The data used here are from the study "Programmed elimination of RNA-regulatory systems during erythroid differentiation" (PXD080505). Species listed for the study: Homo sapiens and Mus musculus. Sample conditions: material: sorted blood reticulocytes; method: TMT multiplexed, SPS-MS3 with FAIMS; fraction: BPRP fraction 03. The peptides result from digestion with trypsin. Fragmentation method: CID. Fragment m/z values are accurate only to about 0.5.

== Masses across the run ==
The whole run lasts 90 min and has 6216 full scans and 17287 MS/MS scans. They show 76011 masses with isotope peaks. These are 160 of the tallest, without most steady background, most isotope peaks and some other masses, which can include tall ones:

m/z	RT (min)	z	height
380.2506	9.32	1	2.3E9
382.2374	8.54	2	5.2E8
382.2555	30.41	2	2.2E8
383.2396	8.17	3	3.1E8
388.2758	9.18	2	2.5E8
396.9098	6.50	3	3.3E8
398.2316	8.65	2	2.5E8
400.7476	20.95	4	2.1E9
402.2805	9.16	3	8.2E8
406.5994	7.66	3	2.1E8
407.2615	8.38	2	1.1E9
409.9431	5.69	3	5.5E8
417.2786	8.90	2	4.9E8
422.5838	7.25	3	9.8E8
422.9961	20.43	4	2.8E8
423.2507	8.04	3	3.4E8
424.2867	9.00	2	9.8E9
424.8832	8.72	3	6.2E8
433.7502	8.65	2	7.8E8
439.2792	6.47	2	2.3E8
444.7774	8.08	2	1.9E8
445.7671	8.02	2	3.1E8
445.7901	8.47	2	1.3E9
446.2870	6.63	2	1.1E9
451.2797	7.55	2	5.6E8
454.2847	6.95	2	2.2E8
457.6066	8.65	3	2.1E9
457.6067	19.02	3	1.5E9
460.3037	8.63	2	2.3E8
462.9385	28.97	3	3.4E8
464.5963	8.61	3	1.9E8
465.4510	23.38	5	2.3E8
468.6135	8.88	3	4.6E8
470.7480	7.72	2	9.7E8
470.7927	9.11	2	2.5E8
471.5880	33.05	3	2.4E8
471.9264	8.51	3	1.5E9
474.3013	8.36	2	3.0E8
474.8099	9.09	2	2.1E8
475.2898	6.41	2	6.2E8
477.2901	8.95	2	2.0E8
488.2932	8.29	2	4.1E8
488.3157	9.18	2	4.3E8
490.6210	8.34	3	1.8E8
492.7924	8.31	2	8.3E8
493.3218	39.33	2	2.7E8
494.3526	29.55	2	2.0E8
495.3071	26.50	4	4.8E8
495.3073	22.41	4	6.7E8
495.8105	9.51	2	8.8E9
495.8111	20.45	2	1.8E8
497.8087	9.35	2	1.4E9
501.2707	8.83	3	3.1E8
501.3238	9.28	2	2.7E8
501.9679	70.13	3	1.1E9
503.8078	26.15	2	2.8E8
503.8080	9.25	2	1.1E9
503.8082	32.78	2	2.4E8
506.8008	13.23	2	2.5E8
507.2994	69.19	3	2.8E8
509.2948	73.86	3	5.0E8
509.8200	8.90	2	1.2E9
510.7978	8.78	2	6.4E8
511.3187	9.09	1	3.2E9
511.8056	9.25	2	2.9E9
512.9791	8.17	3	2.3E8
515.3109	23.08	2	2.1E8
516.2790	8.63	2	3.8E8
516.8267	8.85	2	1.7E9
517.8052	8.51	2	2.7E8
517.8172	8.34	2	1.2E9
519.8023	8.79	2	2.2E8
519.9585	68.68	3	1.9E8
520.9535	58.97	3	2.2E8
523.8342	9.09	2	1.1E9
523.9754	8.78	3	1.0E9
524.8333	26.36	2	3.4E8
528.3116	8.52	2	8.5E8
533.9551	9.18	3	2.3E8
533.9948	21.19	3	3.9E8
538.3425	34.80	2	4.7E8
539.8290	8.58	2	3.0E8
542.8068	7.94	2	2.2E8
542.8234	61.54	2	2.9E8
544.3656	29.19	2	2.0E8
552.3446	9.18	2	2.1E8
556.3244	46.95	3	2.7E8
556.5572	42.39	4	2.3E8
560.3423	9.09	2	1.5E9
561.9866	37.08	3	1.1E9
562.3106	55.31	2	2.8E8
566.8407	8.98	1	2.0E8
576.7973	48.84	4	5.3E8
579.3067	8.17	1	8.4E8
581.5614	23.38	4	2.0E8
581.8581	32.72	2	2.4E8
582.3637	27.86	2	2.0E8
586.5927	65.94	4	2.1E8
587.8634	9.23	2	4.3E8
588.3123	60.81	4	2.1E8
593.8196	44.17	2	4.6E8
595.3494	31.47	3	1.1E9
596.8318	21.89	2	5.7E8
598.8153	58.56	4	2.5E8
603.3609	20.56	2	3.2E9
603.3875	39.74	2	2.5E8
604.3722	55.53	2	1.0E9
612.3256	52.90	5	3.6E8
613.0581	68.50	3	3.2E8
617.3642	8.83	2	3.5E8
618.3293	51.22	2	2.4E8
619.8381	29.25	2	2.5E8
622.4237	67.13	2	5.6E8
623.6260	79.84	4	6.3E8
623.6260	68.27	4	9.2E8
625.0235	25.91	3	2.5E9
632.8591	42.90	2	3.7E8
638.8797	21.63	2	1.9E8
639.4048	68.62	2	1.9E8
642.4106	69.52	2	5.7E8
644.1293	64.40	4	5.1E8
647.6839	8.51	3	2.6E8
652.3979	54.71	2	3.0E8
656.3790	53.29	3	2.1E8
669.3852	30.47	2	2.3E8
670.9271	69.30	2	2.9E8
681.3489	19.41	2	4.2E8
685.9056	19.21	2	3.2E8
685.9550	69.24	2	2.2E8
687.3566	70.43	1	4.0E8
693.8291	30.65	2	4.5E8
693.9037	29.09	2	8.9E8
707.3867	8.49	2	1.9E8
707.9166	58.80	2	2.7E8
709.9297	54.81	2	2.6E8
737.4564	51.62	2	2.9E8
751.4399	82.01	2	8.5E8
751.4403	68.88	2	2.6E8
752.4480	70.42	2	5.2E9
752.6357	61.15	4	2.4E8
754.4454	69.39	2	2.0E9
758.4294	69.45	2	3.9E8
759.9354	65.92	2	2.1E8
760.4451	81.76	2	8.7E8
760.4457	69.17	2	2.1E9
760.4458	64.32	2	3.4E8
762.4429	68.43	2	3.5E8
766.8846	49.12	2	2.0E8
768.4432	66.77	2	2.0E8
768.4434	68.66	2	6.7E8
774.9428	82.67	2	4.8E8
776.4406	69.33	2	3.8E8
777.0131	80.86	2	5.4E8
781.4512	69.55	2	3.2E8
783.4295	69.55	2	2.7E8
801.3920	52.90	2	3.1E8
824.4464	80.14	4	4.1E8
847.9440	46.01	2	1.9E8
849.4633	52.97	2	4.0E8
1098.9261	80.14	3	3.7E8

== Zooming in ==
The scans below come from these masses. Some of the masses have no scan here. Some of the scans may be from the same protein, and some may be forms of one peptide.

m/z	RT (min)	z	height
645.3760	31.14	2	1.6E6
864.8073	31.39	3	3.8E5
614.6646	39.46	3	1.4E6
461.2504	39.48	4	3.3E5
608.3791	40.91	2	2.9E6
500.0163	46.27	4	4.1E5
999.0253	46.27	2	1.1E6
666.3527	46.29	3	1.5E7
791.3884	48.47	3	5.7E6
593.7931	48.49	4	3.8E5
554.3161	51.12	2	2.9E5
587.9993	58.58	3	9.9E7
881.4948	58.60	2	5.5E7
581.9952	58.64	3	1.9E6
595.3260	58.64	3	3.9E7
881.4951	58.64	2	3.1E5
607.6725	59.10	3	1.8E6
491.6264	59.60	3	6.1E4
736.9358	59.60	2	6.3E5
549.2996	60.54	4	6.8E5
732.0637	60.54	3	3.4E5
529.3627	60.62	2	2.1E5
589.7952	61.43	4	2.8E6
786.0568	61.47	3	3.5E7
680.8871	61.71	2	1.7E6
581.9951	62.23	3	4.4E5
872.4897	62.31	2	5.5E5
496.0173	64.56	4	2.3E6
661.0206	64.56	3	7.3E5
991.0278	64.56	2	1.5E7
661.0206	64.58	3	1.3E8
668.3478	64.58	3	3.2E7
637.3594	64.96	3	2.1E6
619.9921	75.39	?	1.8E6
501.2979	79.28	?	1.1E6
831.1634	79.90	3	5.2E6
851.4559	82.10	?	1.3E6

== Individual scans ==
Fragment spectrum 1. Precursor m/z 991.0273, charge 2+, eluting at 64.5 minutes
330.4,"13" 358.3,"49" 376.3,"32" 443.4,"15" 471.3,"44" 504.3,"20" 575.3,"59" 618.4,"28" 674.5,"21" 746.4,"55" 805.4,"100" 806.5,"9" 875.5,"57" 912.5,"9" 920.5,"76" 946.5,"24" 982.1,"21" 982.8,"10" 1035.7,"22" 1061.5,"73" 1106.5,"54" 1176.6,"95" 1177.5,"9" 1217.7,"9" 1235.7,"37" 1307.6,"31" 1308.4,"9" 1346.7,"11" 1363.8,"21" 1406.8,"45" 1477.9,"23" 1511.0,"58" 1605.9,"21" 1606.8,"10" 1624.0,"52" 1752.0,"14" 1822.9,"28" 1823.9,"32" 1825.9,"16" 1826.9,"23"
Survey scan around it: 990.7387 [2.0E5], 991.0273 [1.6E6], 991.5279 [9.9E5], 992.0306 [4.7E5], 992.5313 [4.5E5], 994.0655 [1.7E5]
What each peak is:
y1 +K(+229.16): 376.3
y2 +Q: 504.3
y3 +A: 575.3
y4 +V: 674.5
y5 +M: 805.4
y6 +D: 920.5
y7 +D: 1035.7
y8 +A: 1106.5
y9 +E: 1235.7
y10 +Q: 1363.8
y11 +F: 1511.0
y12 +I: 1624.0
b1 +(+229.16)-Q: 358.3
b2 +I: 471.3
b3 +F: 618.4
b4 +Q: 746.4
b5 +E: 875.5
b6 +A: 946.5
b7 +D: 1061.5
b8 +D: 1176.6
b9 +M: 1307.6
b10 +V: 1406.8
b11 +A: 1477.9
b12 +Q: 1605.9
y9-H2O: 1217.7
y10-NH3: 1346.7
a1: 330.4
a2: 443.4
prec-H2O^2+: 982.1
y5 13C: 806.5
b8 13C: 1177.5
b12 13C: 1606.8
Proposed peptide: (+229.16)-QIFQEADDMVAQK(+229.16) [confident]
Source protein: Spectrin beta chain, erythrocytic (Sptb, P15508)

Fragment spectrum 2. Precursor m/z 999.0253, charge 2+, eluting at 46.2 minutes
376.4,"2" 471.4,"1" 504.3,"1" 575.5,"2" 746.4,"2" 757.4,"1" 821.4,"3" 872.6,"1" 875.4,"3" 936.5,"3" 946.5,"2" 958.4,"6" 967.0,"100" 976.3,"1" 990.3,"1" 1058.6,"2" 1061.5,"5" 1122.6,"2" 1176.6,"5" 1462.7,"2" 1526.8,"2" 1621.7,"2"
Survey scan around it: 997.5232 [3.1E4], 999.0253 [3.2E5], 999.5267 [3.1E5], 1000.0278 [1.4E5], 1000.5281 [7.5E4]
Relative to scan 1, the neutral mass is about 16.00 Da heavier. Recurring here: scan 1's b2, b5, b6, b7, b8, y1, y2 and y3. Moved by the same mass: scan 1's y5 to 821.4, y6 to 936.5.
What each peak is:
y1 +K(+229.16): 376.4
y2 +Q: 504.3
y3 +A: 575.5
y5 +M(+15.99)V: 821.4
y6 +D: 936.5
b2 +(+229.16)-QI: 471.4
b5 +FQE: 875.4
b6 +A: 946.5
b7 +D: 1061.5
b8 +D: 1176.6
Proposed peptide: (+229.16)-QIFQEADDM(+15.99)VAQK(+229.16) [confident]
Source protein: Spectrin beta chain, erythrocytic (Sptb, P15508)

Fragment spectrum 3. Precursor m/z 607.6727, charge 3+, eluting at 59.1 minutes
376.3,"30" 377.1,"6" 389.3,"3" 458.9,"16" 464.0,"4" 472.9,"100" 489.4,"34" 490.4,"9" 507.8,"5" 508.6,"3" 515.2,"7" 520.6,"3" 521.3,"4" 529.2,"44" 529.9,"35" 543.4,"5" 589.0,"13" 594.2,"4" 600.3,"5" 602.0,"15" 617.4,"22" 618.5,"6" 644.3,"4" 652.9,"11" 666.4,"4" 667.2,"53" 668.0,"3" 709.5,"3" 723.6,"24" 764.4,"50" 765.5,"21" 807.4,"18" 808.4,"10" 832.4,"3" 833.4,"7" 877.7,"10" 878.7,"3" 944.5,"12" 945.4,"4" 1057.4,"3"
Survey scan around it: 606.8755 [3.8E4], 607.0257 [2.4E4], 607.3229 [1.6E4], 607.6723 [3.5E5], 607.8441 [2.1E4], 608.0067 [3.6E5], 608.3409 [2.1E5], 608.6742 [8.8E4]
What each peak is:
y1 +K(+229.16): 376.3
y2 +L: 489.4
y3 +Q: 617.4
y4 +F: 764.4
y5 +L: 877.7
y6^2+ +H: 507.8
b5: 644.3
b6 +Y: 807.4
b7 +H: 944.5
b7^2+: 472.9
b8 +L: 1057.4
b8^2+: 529.2
b10^2+ +FQ: 667.2
b11^2+ +L: 723.6
prec-H2O^3+: 602.0
y1 13C: 377.1
y2 13C: 490.4
y3 13C: 618.5
y4 13C: 765.5
b6 13C: 808.4
y5 13C: 878.7
b7 13C: 945.4
Proposed peptide: RLENMYHLFQLK(+229.16) [confident]
Source protein: Spectrin beta chain, erythrocytic (Sptb, P15508)

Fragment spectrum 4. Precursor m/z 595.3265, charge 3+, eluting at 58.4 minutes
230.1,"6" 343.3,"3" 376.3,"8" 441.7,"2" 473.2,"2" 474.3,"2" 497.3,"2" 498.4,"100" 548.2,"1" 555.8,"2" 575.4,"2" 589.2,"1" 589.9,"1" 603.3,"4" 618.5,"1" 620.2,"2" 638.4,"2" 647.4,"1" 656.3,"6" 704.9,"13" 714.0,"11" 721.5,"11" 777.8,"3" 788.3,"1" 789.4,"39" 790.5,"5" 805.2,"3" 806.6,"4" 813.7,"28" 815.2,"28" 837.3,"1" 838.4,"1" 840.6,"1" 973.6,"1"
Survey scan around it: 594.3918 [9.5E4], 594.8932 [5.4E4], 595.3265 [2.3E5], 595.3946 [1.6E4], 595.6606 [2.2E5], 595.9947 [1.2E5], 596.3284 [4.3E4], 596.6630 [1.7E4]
What each peak is: no assignments
Proposed peptide: none found

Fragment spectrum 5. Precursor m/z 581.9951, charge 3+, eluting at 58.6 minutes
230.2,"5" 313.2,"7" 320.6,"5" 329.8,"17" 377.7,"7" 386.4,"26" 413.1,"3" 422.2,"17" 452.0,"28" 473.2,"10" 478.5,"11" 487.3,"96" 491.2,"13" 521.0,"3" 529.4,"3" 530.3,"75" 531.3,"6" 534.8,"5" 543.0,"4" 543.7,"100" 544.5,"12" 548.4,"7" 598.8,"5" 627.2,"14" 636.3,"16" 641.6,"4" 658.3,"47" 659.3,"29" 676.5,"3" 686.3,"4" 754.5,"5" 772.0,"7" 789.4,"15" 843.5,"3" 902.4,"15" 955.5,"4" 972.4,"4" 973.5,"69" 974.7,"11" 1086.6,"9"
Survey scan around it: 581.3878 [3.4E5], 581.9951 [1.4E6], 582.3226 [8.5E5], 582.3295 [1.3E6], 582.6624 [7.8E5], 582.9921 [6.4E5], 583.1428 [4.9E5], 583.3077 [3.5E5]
What each peak is: no assignments
Proposed peptide: unidentified

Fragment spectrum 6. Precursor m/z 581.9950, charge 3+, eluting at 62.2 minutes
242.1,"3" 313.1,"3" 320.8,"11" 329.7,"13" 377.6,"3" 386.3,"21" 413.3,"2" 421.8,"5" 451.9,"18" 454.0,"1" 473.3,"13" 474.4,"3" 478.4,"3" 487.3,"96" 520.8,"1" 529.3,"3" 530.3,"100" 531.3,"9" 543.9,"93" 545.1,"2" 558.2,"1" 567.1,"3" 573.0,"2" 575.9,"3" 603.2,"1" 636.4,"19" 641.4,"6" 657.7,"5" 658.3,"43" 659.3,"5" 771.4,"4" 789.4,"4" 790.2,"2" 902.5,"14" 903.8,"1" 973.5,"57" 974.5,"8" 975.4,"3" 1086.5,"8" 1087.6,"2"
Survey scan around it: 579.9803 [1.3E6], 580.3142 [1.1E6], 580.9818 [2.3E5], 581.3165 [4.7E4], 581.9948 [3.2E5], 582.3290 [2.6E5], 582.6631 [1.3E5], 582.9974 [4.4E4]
What each peak is:
y2 +D(-18.01)K(+229.16): 473.3
y3 +G: 530.3
y4 +Q: 658.3
y4^2+: 329.7
y5 +I: 771.4
y5^2+: 386.3
y6^2+ +A: 421.8
b5: 789.4
b6 +I: 902.5
b6^2+: 451.9
b7 +A: 973.5
b7^2+: 487.3
b8 +I: 1086.5
b8^2+: 543.9
b10^2+ +QG: 636.4
y4-NH3: 641.4
prec-H2O^3+: 575.9
y3 13C: 531.3
y4 13C: 659.3
b5 13C: 790.2
b7 13C: 974.5
b8 13C: 1087.6
Proposed peptide: (+229.16)-LMEADIAIQGD(-18.01)K(+229.16) [fairly confident]
Source protein: Spectrin beta chain, erythrocytic (Sptb, P15508)

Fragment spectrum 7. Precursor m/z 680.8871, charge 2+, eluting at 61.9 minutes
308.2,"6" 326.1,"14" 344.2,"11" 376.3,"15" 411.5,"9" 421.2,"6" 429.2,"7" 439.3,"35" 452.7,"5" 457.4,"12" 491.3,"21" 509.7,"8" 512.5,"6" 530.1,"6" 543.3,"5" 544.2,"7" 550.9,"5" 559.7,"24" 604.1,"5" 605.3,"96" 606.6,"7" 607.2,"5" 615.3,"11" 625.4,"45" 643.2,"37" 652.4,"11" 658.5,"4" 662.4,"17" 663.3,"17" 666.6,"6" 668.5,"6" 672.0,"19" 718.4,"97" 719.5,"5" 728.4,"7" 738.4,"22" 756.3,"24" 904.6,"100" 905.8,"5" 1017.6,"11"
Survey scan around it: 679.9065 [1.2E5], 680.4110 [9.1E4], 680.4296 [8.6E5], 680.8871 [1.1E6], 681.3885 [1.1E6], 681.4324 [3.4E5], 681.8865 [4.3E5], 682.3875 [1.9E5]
What each peak is:
y1 +K(+229.16): 376.3
y2 +D: 491.3
y3 +N: 605.3
y4 +I: 718.4
y5 +W: 904.6
y5^2+: 452.7
y6 +L: 1017.6
y7^2+ +T: 559.7
b3 +ELT: 344.2
b5 +LW: 643.2
b6 +I: 756.3
y7-H2O^2+: 550.9
b3-H2O: 326.1
b4-H2O: 439.3
b5-H2O: 625.4
b6-H2O: 738.4
a4: 429.2
a6: 728.4
prec-H2O^2+: 672.0
y4 13C: 719.5
Proposed peptide: ELTLWINDK(+229.16) [confident]
Source protein: Spectrin beta chain, erythrocytic (Sptb, P15508)

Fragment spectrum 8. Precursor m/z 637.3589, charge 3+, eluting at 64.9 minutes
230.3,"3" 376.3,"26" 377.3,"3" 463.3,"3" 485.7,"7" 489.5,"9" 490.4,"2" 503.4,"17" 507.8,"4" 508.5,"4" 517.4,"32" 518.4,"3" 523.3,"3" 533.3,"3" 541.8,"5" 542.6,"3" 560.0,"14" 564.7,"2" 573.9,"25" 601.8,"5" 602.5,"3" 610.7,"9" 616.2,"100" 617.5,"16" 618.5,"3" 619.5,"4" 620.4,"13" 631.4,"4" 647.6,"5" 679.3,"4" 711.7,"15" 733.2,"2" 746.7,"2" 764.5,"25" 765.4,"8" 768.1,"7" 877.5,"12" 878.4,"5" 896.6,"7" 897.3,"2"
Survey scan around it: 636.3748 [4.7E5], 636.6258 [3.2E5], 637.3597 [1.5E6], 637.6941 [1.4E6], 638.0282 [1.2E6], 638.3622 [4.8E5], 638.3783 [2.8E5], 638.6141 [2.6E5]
Compared with scan 3, the neutral mass is about 89.06 Da heavier. Shared peaks include scan 3's y1, y2, y3, y4, y5 and y6^2+. Shifted by that mass, divided by the ion's charge: that scan's b6 to 896.6 (b5 here), b7^2+ to 517.4 (b6^2+ here), b8^2+ to 573.9 (b7^2+ here), b11^2+ to 768.1 (b10^2+ here).
What each peak is:
y1 +K(+229.16): 376.3
y2 +L: 489.5
y3 +Q: 617.5
y4 +F: 764.5
y5 +L: 877.5
y6^2+ +H: 507.8
b5: 896.6
b6^2+ +H: 517.4
b7^2+ +L: 573.9
b8^2+ +F: 647.6
b10^2+ +QL: 768.1
b9^2+ or y9-NH3^2+: 711.7
y1 13C: 377.3
y2 13C: 490.4
y3 13C: 618.5
y4 13C: 765.4
y5 13C: 878.4
Proposed peptide: (+229.16)-LENM(+15.99)YHLFQLK(+229.16) [confident]
Source protein: Spectrin beta chain, erythrocytic (Sptb, P15508)

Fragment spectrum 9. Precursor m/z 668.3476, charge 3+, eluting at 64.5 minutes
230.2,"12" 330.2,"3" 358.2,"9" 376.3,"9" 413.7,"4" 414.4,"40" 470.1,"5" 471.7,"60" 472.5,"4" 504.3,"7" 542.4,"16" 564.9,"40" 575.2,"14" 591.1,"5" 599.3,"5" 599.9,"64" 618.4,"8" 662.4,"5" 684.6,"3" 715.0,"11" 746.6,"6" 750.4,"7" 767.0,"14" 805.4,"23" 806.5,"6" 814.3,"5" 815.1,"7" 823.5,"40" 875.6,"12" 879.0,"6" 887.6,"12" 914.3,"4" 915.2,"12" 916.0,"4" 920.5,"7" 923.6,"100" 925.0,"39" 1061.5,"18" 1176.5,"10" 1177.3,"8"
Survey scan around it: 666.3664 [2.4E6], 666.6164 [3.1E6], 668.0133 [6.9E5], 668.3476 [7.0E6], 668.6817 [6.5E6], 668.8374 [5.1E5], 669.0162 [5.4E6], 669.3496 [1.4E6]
Against scan 1, this peptide measures about 21.98 Da heavier. Recurring here: scan 1's b3, b4, b5, b7, y1, y2, y3 and y5.
What each peak is:
y1 +K(+229.16): 376.3
y2 +Q: 504.3
y3 +A: 575.2
y5 +MV: 805.4
y6^2+ +D(+21.98): 471.7
y8^2+ +AD: 564.9
y11^2+ +FQE: 767.0
y12^2+ +I: 823.5
b1 +(+229.16)-Q: 358.2
b3 +IF: 618.4
b4 +Q: 746.6
b5 +E: 875.6
b7 +AD: 1061.5
b8^2+ +D(+21.98): 599.9
b10^2+ +MV: 715.0
b11^2+ +A: 750.4
a1: 330.2
prec-H2O^3+: 662.4
y5 13C: 806.5
Proposed peptide: (+229.16)-QIFQEADDMVAQK(+229.16), carrying a sodium ion in place of a proton (+21.982 Da) at an undetermined site [fairly confident]
Source protein: Spectrin beta chain, erythrocytic (Sptb, P15508)

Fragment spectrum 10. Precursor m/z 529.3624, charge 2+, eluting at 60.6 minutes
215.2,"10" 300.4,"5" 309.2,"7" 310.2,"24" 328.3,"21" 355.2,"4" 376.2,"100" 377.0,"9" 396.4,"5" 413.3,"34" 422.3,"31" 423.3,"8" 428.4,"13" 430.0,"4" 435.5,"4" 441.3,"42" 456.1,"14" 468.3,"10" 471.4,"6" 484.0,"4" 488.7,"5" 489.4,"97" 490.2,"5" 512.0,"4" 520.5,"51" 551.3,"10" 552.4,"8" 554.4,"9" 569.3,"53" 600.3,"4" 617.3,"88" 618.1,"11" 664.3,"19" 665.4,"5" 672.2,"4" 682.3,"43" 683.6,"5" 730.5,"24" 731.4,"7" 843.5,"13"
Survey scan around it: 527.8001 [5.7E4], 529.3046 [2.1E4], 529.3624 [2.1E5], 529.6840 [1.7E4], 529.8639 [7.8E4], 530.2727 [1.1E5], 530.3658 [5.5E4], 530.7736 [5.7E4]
What each peak is:
y1 +K(+229.16): 376.2
y2 +L: 489.4
y3 +Q: 617.3
y4 +L: 730.5
y5 +L: 843.5
y5^2+: 422.3
b2 +LT: 215.2
b3 +L: 328.3
b4 +L: 441.3
b5 +Q: 569.3
b6 +L: 682.3
y2-H2O: 471.4
y3-NH3: 600.3
b3-H2O: 310.2
b5-H2O: 551.3
b6-H2O: 664.3
prec-H2O^2+: 520.5
y4 13C: 731.4
Proposed peptide: LTLLQLK(+229.16) [confident]
Source protein: Putative phospholipase B-like 2 (Plbd2, Q3TCN2)

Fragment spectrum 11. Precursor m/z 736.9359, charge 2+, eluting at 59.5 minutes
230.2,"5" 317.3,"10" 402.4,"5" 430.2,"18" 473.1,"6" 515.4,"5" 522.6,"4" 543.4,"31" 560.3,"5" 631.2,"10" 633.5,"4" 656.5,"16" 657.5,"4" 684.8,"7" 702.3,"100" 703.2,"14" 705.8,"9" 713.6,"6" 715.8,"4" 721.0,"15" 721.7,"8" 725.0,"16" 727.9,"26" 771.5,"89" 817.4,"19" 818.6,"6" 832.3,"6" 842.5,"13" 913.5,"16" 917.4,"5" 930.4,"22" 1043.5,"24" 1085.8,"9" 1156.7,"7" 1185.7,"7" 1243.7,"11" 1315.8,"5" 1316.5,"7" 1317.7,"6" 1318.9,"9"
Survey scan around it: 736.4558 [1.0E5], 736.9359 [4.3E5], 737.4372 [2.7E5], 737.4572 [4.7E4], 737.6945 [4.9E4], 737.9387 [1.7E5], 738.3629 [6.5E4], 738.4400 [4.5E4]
What each peak is:
y5: 560.3
y6 +A: 631.2
y7 +A: 702.3
y8 +D: 817.4
y9 +L: 930.4
y10 +L: 1043.5
y10^2+: 522.6
y11 +L: 1156.7
b1 +(+229.16)-S: 317.3
b2 +L: 430.2
b3 +L: 543.4
b4 +L: 656.5
b5 +D: 771.5
b6 +A: 842.5
b7 +A: 913.5
b10 +SGQ: 1185.7
a2: 402.4
a3: 515.4
prec-H2O^2+: 727.9
b4 13C: 657.5
y7 13C: 703.2
Proposed peptide: (+229.16)-SLLLDAASGQLR [confident]
Source protein: Putative phospholipase B-like 2 (Plbd2, Q3TCN2)

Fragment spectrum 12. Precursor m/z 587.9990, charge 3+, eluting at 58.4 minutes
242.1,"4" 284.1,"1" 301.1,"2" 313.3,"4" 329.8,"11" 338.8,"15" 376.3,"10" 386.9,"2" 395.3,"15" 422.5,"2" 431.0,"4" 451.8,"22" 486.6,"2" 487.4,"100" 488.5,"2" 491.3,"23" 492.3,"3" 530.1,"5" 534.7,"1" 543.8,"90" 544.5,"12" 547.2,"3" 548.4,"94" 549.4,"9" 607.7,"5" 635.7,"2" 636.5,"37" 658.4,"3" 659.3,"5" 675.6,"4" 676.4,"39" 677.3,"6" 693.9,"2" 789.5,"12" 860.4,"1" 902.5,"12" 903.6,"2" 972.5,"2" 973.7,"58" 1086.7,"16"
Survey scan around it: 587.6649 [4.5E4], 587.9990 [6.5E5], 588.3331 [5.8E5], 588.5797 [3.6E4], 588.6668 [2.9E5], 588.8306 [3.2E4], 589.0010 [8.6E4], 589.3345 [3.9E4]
Against scan 6, the neutral mass is about 18.01 Da heavier. Recurring here: that scan's b6, b6^2+, b8, b8^2+ and b10^2+. Shifted by that mass, divided by the ion's charge: scan 6's y2 to 491.3, y3 to 548.4, y4 to 676.4, y4^2+ to 338.8, y6^2+ to 431.0.
What each peak is:
y1 +K(+229.16): 376.3
y2 +D: 491.3
y3 +G: 548.4
y4 +Q: 676.4
y4^2+: 338.8
y6 +AI: 860.4
y6^2+: 431.0
b6: 902.5
b6^2+: 451.8
b8 +AI: 1086.7
b8^2+: 543.8
b10^2+ +QG: 636.5
y4-H2O: 658.4
y4-NH3: 659.3
y5^2+ or b5^2+: 395.3
y7^2+ or b7^2+: 487.4
y5 or b5: 789.5
y7 or b7: 973.7
y2 13C: 492.3
y3 13C: 549.4
y4 13C: 677.3
b6 13C: 903.6
Proposed peptide: (+229.16)-LMEADIAIQGDK(+229.16) [confident]
Source protein: Spectrin beta chain, erythrocytic (Sptb, P15508)

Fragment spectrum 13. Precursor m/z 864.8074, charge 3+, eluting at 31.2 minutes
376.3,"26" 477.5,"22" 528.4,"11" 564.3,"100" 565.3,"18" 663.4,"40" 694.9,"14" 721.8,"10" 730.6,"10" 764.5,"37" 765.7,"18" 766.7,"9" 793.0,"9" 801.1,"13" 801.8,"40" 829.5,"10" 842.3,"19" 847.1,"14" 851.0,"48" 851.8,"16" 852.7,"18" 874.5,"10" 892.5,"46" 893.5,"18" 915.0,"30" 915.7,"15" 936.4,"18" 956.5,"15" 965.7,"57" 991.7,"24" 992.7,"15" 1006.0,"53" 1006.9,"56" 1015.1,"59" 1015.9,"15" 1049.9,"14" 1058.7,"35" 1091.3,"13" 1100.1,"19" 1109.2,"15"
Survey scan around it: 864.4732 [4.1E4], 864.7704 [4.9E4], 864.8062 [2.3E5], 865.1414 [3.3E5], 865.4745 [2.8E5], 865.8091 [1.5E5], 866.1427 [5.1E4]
What each peak is:
y1 +K(+229.16): 376.3
y2 +T: 477.5
y3 +S: 564.3
y4 +V: 663.4
y5 +T: 764.5
y6 +Q: 892.5
y7 +V: 991.7
b6: 936.4
b12^2+: 730.6
b14^2+ +AA: 801.8
b15^2+ +V: 851.0
b16^2+ +Q: 915.0
b17^2+ +T: 965.7
b18^2+ +V: 1015.1
b19^2+ +S: 1058.7
b20^2+ +T: 1109.2
y6-H2O: 874.5
b17-H2O^2+: 956.5
b18-H2O^2+: 1006.0
b20-H2O^2+: 1100.1
b11^2+ or y12^2+: 694.9
y3 13C: 565.3
y5 13C: 765.7
y6 13C: 893.5
y7 13C: 992.7
Proposed peptide: TGQEYK(+229.16)PGNPSAAAVQTVSTK(+229.16) [confident]
Source protein: Bifunctional glutamate/proline--tRNA ligase (Eprs1, Q8CGC7)

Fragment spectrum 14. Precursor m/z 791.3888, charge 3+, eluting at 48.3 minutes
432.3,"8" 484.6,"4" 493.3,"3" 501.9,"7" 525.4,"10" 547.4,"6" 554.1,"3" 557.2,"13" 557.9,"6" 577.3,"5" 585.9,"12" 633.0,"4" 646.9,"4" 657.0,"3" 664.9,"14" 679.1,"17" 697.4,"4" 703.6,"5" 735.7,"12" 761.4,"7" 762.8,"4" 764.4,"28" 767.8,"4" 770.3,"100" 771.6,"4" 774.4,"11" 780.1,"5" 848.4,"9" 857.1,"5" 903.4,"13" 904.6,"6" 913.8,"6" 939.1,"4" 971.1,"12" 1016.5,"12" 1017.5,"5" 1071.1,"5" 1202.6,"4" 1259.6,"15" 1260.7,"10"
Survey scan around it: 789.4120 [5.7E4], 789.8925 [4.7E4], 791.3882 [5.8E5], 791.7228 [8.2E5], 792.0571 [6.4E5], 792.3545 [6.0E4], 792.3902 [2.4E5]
What each peak is:
y4: 432.3
y5 +D: 547.4
y7 +NI: 774.4
y8 +E: 903.4
y9 +L: 1016.5
y10 +W: 1202.6
y11 +G: 1259.6
y13^2+ +HQ: 762.8
b3 +(+229.16)-M(+15.99)AE: 577.3
b5 +LA: 761.4
b6 +S: 848.4
b7^2+ +H: 493.3
b8^2+ +Q: 557.2
b9^2+ +G: 585.9
b10^2+ +W: 679.1
b11^2+ +L: 735.7
b13^2+ +EN: 857.1
b15^2+ +ID: 971.1
b17^2+ +AE: 1071.1
y9 13C: 1017.5
y11 13C: 1260.7
Proposed peptide: (+229.16)-M(+15.99)AELASHQGWLENIDAEGR [confident]
Source protein: Spectrin beta chain, erythrocytic (Sptb, P15508)

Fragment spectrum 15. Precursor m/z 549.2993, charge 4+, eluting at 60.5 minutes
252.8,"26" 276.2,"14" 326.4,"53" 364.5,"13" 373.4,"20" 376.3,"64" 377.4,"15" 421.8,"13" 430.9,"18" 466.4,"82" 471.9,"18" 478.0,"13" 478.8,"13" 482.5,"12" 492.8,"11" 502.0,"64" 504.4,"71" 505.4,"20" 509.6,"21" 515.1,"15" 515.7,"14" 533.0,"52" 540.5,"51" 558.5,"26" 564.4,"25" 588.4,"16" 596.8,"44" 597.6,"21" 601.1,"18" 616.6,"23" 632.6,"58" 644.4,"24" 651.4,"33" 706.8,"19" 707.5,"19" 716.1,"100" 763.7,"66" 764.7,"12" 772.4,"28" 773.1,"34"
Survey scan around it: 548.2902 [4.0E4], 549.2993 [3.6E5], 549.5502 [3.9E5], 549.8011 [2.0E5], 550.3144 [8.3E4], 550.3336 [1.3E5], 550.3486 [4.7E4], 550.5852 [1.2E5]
What each peak is:
y1 +K(+229.16): 376.3
y2 +Q: 504.4
y2^2+: 252.8
y3 +F: 651.4
y3^2+: 326.4
y6^2+ +QAL: 482.5
y7^2+ +T: 533.0
y8^2+ +Q: 596.8
y9^2+ +A: 632.6
b4: 644.4
b8^2+: 502.0
b10^2+ +QT: 616.6
b12^2+ +QA: 716.1
b13^2+ +L: 772.4
b8-H2O^2+: 492.8
b13-H2O^2+: 763.7
y1 13C: 377.4
y2 13C: 505.4
Proposed peptide: (+229.16)-DADLTDAAQTQALFQK(+229.16) [confident]
Source protein: GDP-L-fucose synthase (Gfus, P23591)

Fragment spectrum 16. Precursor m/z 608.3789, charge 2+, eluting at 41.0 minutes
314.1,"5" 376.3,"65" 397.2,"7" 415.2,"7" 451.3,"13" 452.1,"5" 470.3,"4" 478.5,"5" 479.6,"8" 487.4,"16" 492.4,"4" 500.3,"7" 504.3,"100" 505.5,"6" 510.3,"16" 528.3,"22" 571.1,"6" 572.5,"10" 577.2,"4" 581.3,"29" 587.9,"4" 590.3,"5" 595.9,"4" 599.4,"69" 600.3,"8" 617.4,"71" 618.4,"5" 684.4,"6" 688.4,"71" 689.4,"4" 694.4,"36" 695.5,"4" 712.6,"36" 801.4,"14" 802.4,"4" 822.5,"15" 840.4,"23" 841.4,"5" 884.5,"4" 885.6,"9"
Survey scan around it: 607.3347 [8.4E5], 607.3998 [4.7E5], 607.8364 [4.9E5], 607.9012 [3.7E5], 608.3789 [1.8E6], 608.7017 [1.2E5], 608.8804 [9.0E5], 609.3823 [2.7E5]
What each peak is:
y1 +K(+229.16): 376.3
y2 +Q: 504.3
y3 +L: 617.4
y4 +A: 688.4
y5 +L: 801.4
b3 +LEA: 314.1
b4 +T: 415.2
b5 +L: 528.3
b7 +AL: 712.6
b8 +Q: 840.4
y6-H2O: 884.5
y6-NH3: 885.6
b4-H2O: 397.2
b5-H2O: 510.3
b6-H2O: 581.3
b7-H2O: 694.4
b8-H2O: 822.5
a5: 500.3
y2-NH3 or y7^2+: 487.4
y2 13C: 505.5
y3 13C: 618.4
y4 13C: 689.4
b7-H2O 13C: 695.5
y5 13C: 802.4
b8 13C: 841.4
Proposed peptide: LEATLALQK(+229.16) [confident]
Source protein: Spectrin beta chain, erythrocytic (Sptb, P15508)

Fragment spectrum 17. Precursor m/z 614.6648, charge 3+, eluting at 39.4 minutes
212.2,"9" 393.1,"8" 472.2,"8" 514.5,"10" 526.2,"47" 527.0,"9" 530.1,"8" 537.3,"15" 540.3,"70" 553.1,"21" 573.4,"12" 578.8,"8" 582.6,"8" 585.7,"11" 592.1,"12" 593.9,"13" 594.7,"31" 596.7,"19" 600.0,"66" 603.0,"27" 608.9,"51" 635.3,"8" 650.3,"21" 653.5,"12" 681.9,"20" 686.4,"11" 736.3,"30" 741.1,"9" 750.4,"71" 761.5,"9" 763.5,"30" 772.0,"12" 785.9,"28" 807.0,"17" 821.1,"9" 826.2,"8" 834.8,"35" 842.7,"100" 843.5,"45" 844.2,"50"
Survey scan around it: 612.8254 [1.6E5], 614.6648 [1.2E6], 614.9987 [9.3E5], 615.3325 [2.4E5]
What each peak is:
y5: 537.3
y6 +L: 650.3
y7 +I: 763.5
y10^2+ +QNE(+21.98): 578.8
y11^2+ +L: 635.3
b2 +(+229.16)-NQ: 472.2
b3 +T: 573.4
b4 +L: 686.4
b7^2+ +QNE(+21.98): 540.3
b8^2+ +I: 596.7
b9^2+ +L: 653.5
b10^2+ +G: 681.9
b12^2+ +HA: 785.9
b13^2+ +P: 834.8
b11^2+ or y13^2+: 750.4
prec-H2O^3+: 608.9
Proposed peptide: (+229.16)-NQTLQNEILGHAPR + a sodium ion in place of a proton (+21.982 Da) (site open) [fairly confident]
Source protein: Spectrin beta chain, erythrocytic (Sptb, P15508)

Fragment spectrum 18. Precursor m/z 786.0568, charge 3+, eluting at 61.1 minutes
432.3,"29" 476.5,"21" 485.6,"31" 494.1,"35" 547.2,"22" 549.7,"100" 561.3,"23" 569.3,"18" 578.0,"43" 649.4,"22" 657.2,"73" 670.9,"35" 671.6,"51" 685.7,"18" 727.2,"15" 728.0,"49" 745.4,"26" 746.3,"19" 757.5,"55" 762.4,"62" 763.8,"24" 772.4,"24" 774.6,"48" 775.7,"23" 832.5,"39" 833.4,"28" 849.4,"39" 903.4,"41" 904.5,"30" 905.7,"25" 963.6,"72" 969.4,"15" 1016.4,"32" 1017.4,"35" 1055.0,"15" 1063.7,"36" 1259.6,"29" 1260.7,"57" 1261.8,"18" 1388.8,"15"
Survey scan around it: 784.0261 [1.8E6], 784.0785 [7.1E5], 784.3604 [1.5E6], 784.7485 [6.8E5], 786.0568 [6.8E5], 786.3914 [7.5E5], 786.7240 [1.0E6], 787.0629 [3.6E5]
Compared with scan 14, this peptide measures about 16.00 Da lighter. The peaks in common include that scan's y5, y7, y8, y9 and y11. Shifted by that mass, divided by the ion's charge: scan 14's b3 to 561.3, b5 to 745.4, b6 to 832.5, b9^2+ to 578.0, b10^2+ to 670.9.
What each peak is:
y5: 547.2
y7 +NI: 774.6
y8 +E: 903.4
y9 +L: 1016.4
y11 +GW: 1259.6
b3 +(+229.16)-MAE: 561.3
b5 +LA: 745.4
b6 +S: 832.5
b7 +H: 969.4
b9^2+ +QG: 578.0
b10^2+ +W: 670.9
b11^2+ +L: 727.2
y4 or b2: 432.3
y7 13C: 775.7
y8 13C: 904.5
Proposed peptide: (+229.16)-MAELASHQGWLENIDAEGR [confident]
Source protein: Spectrin beta chain, erythrocytic (Sptb, P15508)

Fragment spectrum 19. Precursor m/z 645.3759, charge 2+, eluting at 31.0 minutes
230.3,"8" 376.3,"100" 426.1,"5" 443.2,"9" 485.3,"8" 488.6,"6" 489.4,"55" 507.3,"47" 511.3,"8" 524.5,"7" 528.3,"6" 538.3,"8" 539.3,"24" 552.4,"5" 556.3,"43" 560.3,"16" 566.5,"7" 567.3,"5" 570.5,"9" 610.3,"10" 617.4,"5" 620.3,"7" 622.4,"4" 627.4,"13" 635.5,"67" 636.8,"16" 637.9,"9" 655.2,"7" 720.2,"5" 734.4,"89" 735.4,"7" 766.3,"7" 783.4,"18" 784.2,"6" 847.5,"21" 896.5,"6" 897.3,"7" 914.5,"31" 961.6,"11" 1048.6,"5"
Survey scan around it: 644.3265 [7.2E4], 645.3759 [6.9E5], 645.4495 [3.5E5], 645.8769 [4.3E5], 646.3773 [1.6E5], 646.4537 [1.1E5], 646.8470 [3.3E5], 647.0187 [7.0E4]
What each peak is: no assignments
Proposed peptide: not identified

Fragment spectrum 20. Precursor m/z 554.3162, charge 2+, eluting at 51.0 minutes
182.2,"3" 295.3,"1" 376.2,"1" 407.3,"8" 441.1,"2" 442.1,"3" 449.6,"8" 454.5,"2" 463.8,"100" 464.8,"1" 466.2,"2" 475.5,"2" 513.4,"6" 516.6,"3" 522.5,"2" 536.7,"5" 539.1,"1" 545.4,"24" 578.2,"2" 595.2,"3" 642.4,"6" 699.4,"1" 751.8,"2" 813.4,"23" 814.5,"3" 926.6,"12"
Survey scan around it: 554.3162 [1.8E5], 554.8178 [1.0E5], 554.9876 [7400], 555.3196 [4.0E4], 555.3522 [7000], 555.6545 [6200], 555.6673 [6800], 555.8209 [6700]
What each peak is:
y1 +Y: 182.2
y5: 595.2
b2 +(+229.16)-LV: 442.1
b3 +A: 513.4
b4 +E: 642.4
b5 +G: 699.4
b6 +N: 813.4
b7 +L: 926.6
prec-H2O^2+: 545.4
b6 13C: 814.5
Proposed peptide: (+229.16)-LVAEGNLY [confident]
Source protein: Spectrin beta chain, erythrocytic (Sptb, P15508)

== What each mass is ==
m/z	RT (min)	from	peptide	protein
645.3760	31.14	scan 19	unknown	-
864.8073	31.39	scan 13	TGQEYK(+229.16)PGNPSAAAVQTVSTK(+229.16)	Eprs1
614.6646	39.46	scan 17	(+229.16)-NQTLQNEILGHAPR plus a sodium ion in place of a proton (+21.982 Da), site not determined	Sptb
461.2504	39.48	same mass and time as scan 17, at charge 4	(+229.16)-NQTLQNEILGHAPR with a sodium ion in place of a proton (+21.982 Da); the site is not settled	Sptb
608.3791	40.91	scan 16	LEATLALQK(+229.16)	Sptb
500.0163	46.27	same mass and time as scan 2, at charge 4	(+229.16)-QIFQEADDM(+15.99)VAQK(+229.16)	Sptb
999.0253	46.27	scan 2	(+229.16)-QIFQEADDM(+15.99)VAQK(+229.16)	Sptb
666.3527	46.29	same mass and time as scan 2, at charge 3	(+229.16)-QIFQEADDM(+15.99)VAQK(+229.16)	Sptb
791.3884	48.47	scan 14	(+229.16)-M(+15.99)AELASHQGWLENIDAEGR	Sptb
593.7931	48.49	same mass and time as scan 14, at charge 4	(+229.16)-M(+15.99)AELASHQGWLENIDAEGR	Sptb
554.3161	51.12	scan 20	(+229.16)-LVAEGNLY	Sptb
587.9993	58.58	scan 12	(+229.16)-LMEADIAIQGDK(+229.16)	Sptb
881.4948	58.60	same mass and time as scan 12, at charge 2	(+229.16)-LMEADIAIQGDK(+229.16)	Sptb
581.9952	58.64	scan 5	unknown	-
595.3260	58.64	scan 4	unknown	-
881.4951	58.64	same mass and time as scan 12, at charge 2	(+229.16)-LMEADIAIQGDK(+229.16)	Sptb
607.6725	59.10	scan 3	RLENMYHLFQLK(+229.16)	Sptb
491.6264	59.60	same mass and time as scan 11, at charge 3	(+229.16)-SLLLDAASGQLR	Plbd2
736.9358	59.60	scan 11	(+229.16)-SLLLDAASGQLR	Plbd2
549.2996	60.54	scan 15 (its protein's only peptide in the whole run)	(+229.16)-DADLTDAAQTQALFQK(+229.16)	Gfus (rests on one peptide)
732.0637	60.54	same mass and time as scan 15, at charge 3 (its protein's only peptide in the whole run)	(+229.16)-DADLTDAAQTQALFQK(+229.16)	Gfus (rests on one peptide)
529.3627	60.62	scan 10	LTLLQLK(+229.16)	Plbd2
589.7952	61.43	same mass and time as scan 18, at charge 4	(+229.16)-MAELASHQGWLENIDAEGR	Sptb
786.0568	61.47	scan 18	(+229.16)-MAELASHQGWLENIDAEGR	Sptb
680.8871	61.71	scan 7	ELTLWINDK(+229.16)	Sptb
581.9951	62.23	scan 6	(+229.16)-LMEADIAIQGD(-18.01)K(+229.16)	Sptb
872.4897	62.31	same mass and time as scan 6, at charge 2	(+229.16)-LMEADIAIQGD(-18.01)K(+229.16)	Sptb
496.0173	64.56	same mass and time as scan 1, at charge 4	(+229.16)-QIFQEADDMVAQK(+229.16)	Sptb
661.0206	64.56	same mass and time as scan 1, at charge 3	(+229.16)-QIFQEADDMVAQK(+229.16)	Sptb
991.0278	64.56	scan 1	(+229.16)-QIFQEADDMVAQK(+229.16)	Sptb
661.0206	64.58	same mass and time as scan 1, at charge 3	(+229.16)-QIFQEADDMVAQK(+229.16)	Sptb
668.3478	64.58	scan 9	(+229.16)-QIFQEADDMVAQK(+229.16) plus a sodium ion in place of a proton (+21.982 Da), site not determined	Sptb
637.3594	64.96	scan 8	(+229.16)-LENM(+15.99)YHLFQLK(+229.16)	Sptb
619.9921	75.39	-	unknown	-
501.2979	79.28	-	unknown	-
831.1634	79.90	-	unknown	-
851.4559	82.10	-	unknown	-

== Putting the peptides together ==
- Scans 1, 2, 3, 6, 7, 8, 9, 12, 14, 16, 17, 18 and 20: 9 peptides of Spectrin beta chain, erythrocytic (Sptb, P15508). These scans cover residues 516-524, 564-575, 687-699, 1226-1233, 1277-1285, 1311-1329, 1512-1525 and 1677-1688 of its 2128 residues.
- Scans 10 and 11: 2 peptides of Putative phospholipase B-like 2 (Plbd2, Q3TCN2). These scans cover residues 68-79 and 189-195 of its 594 residues.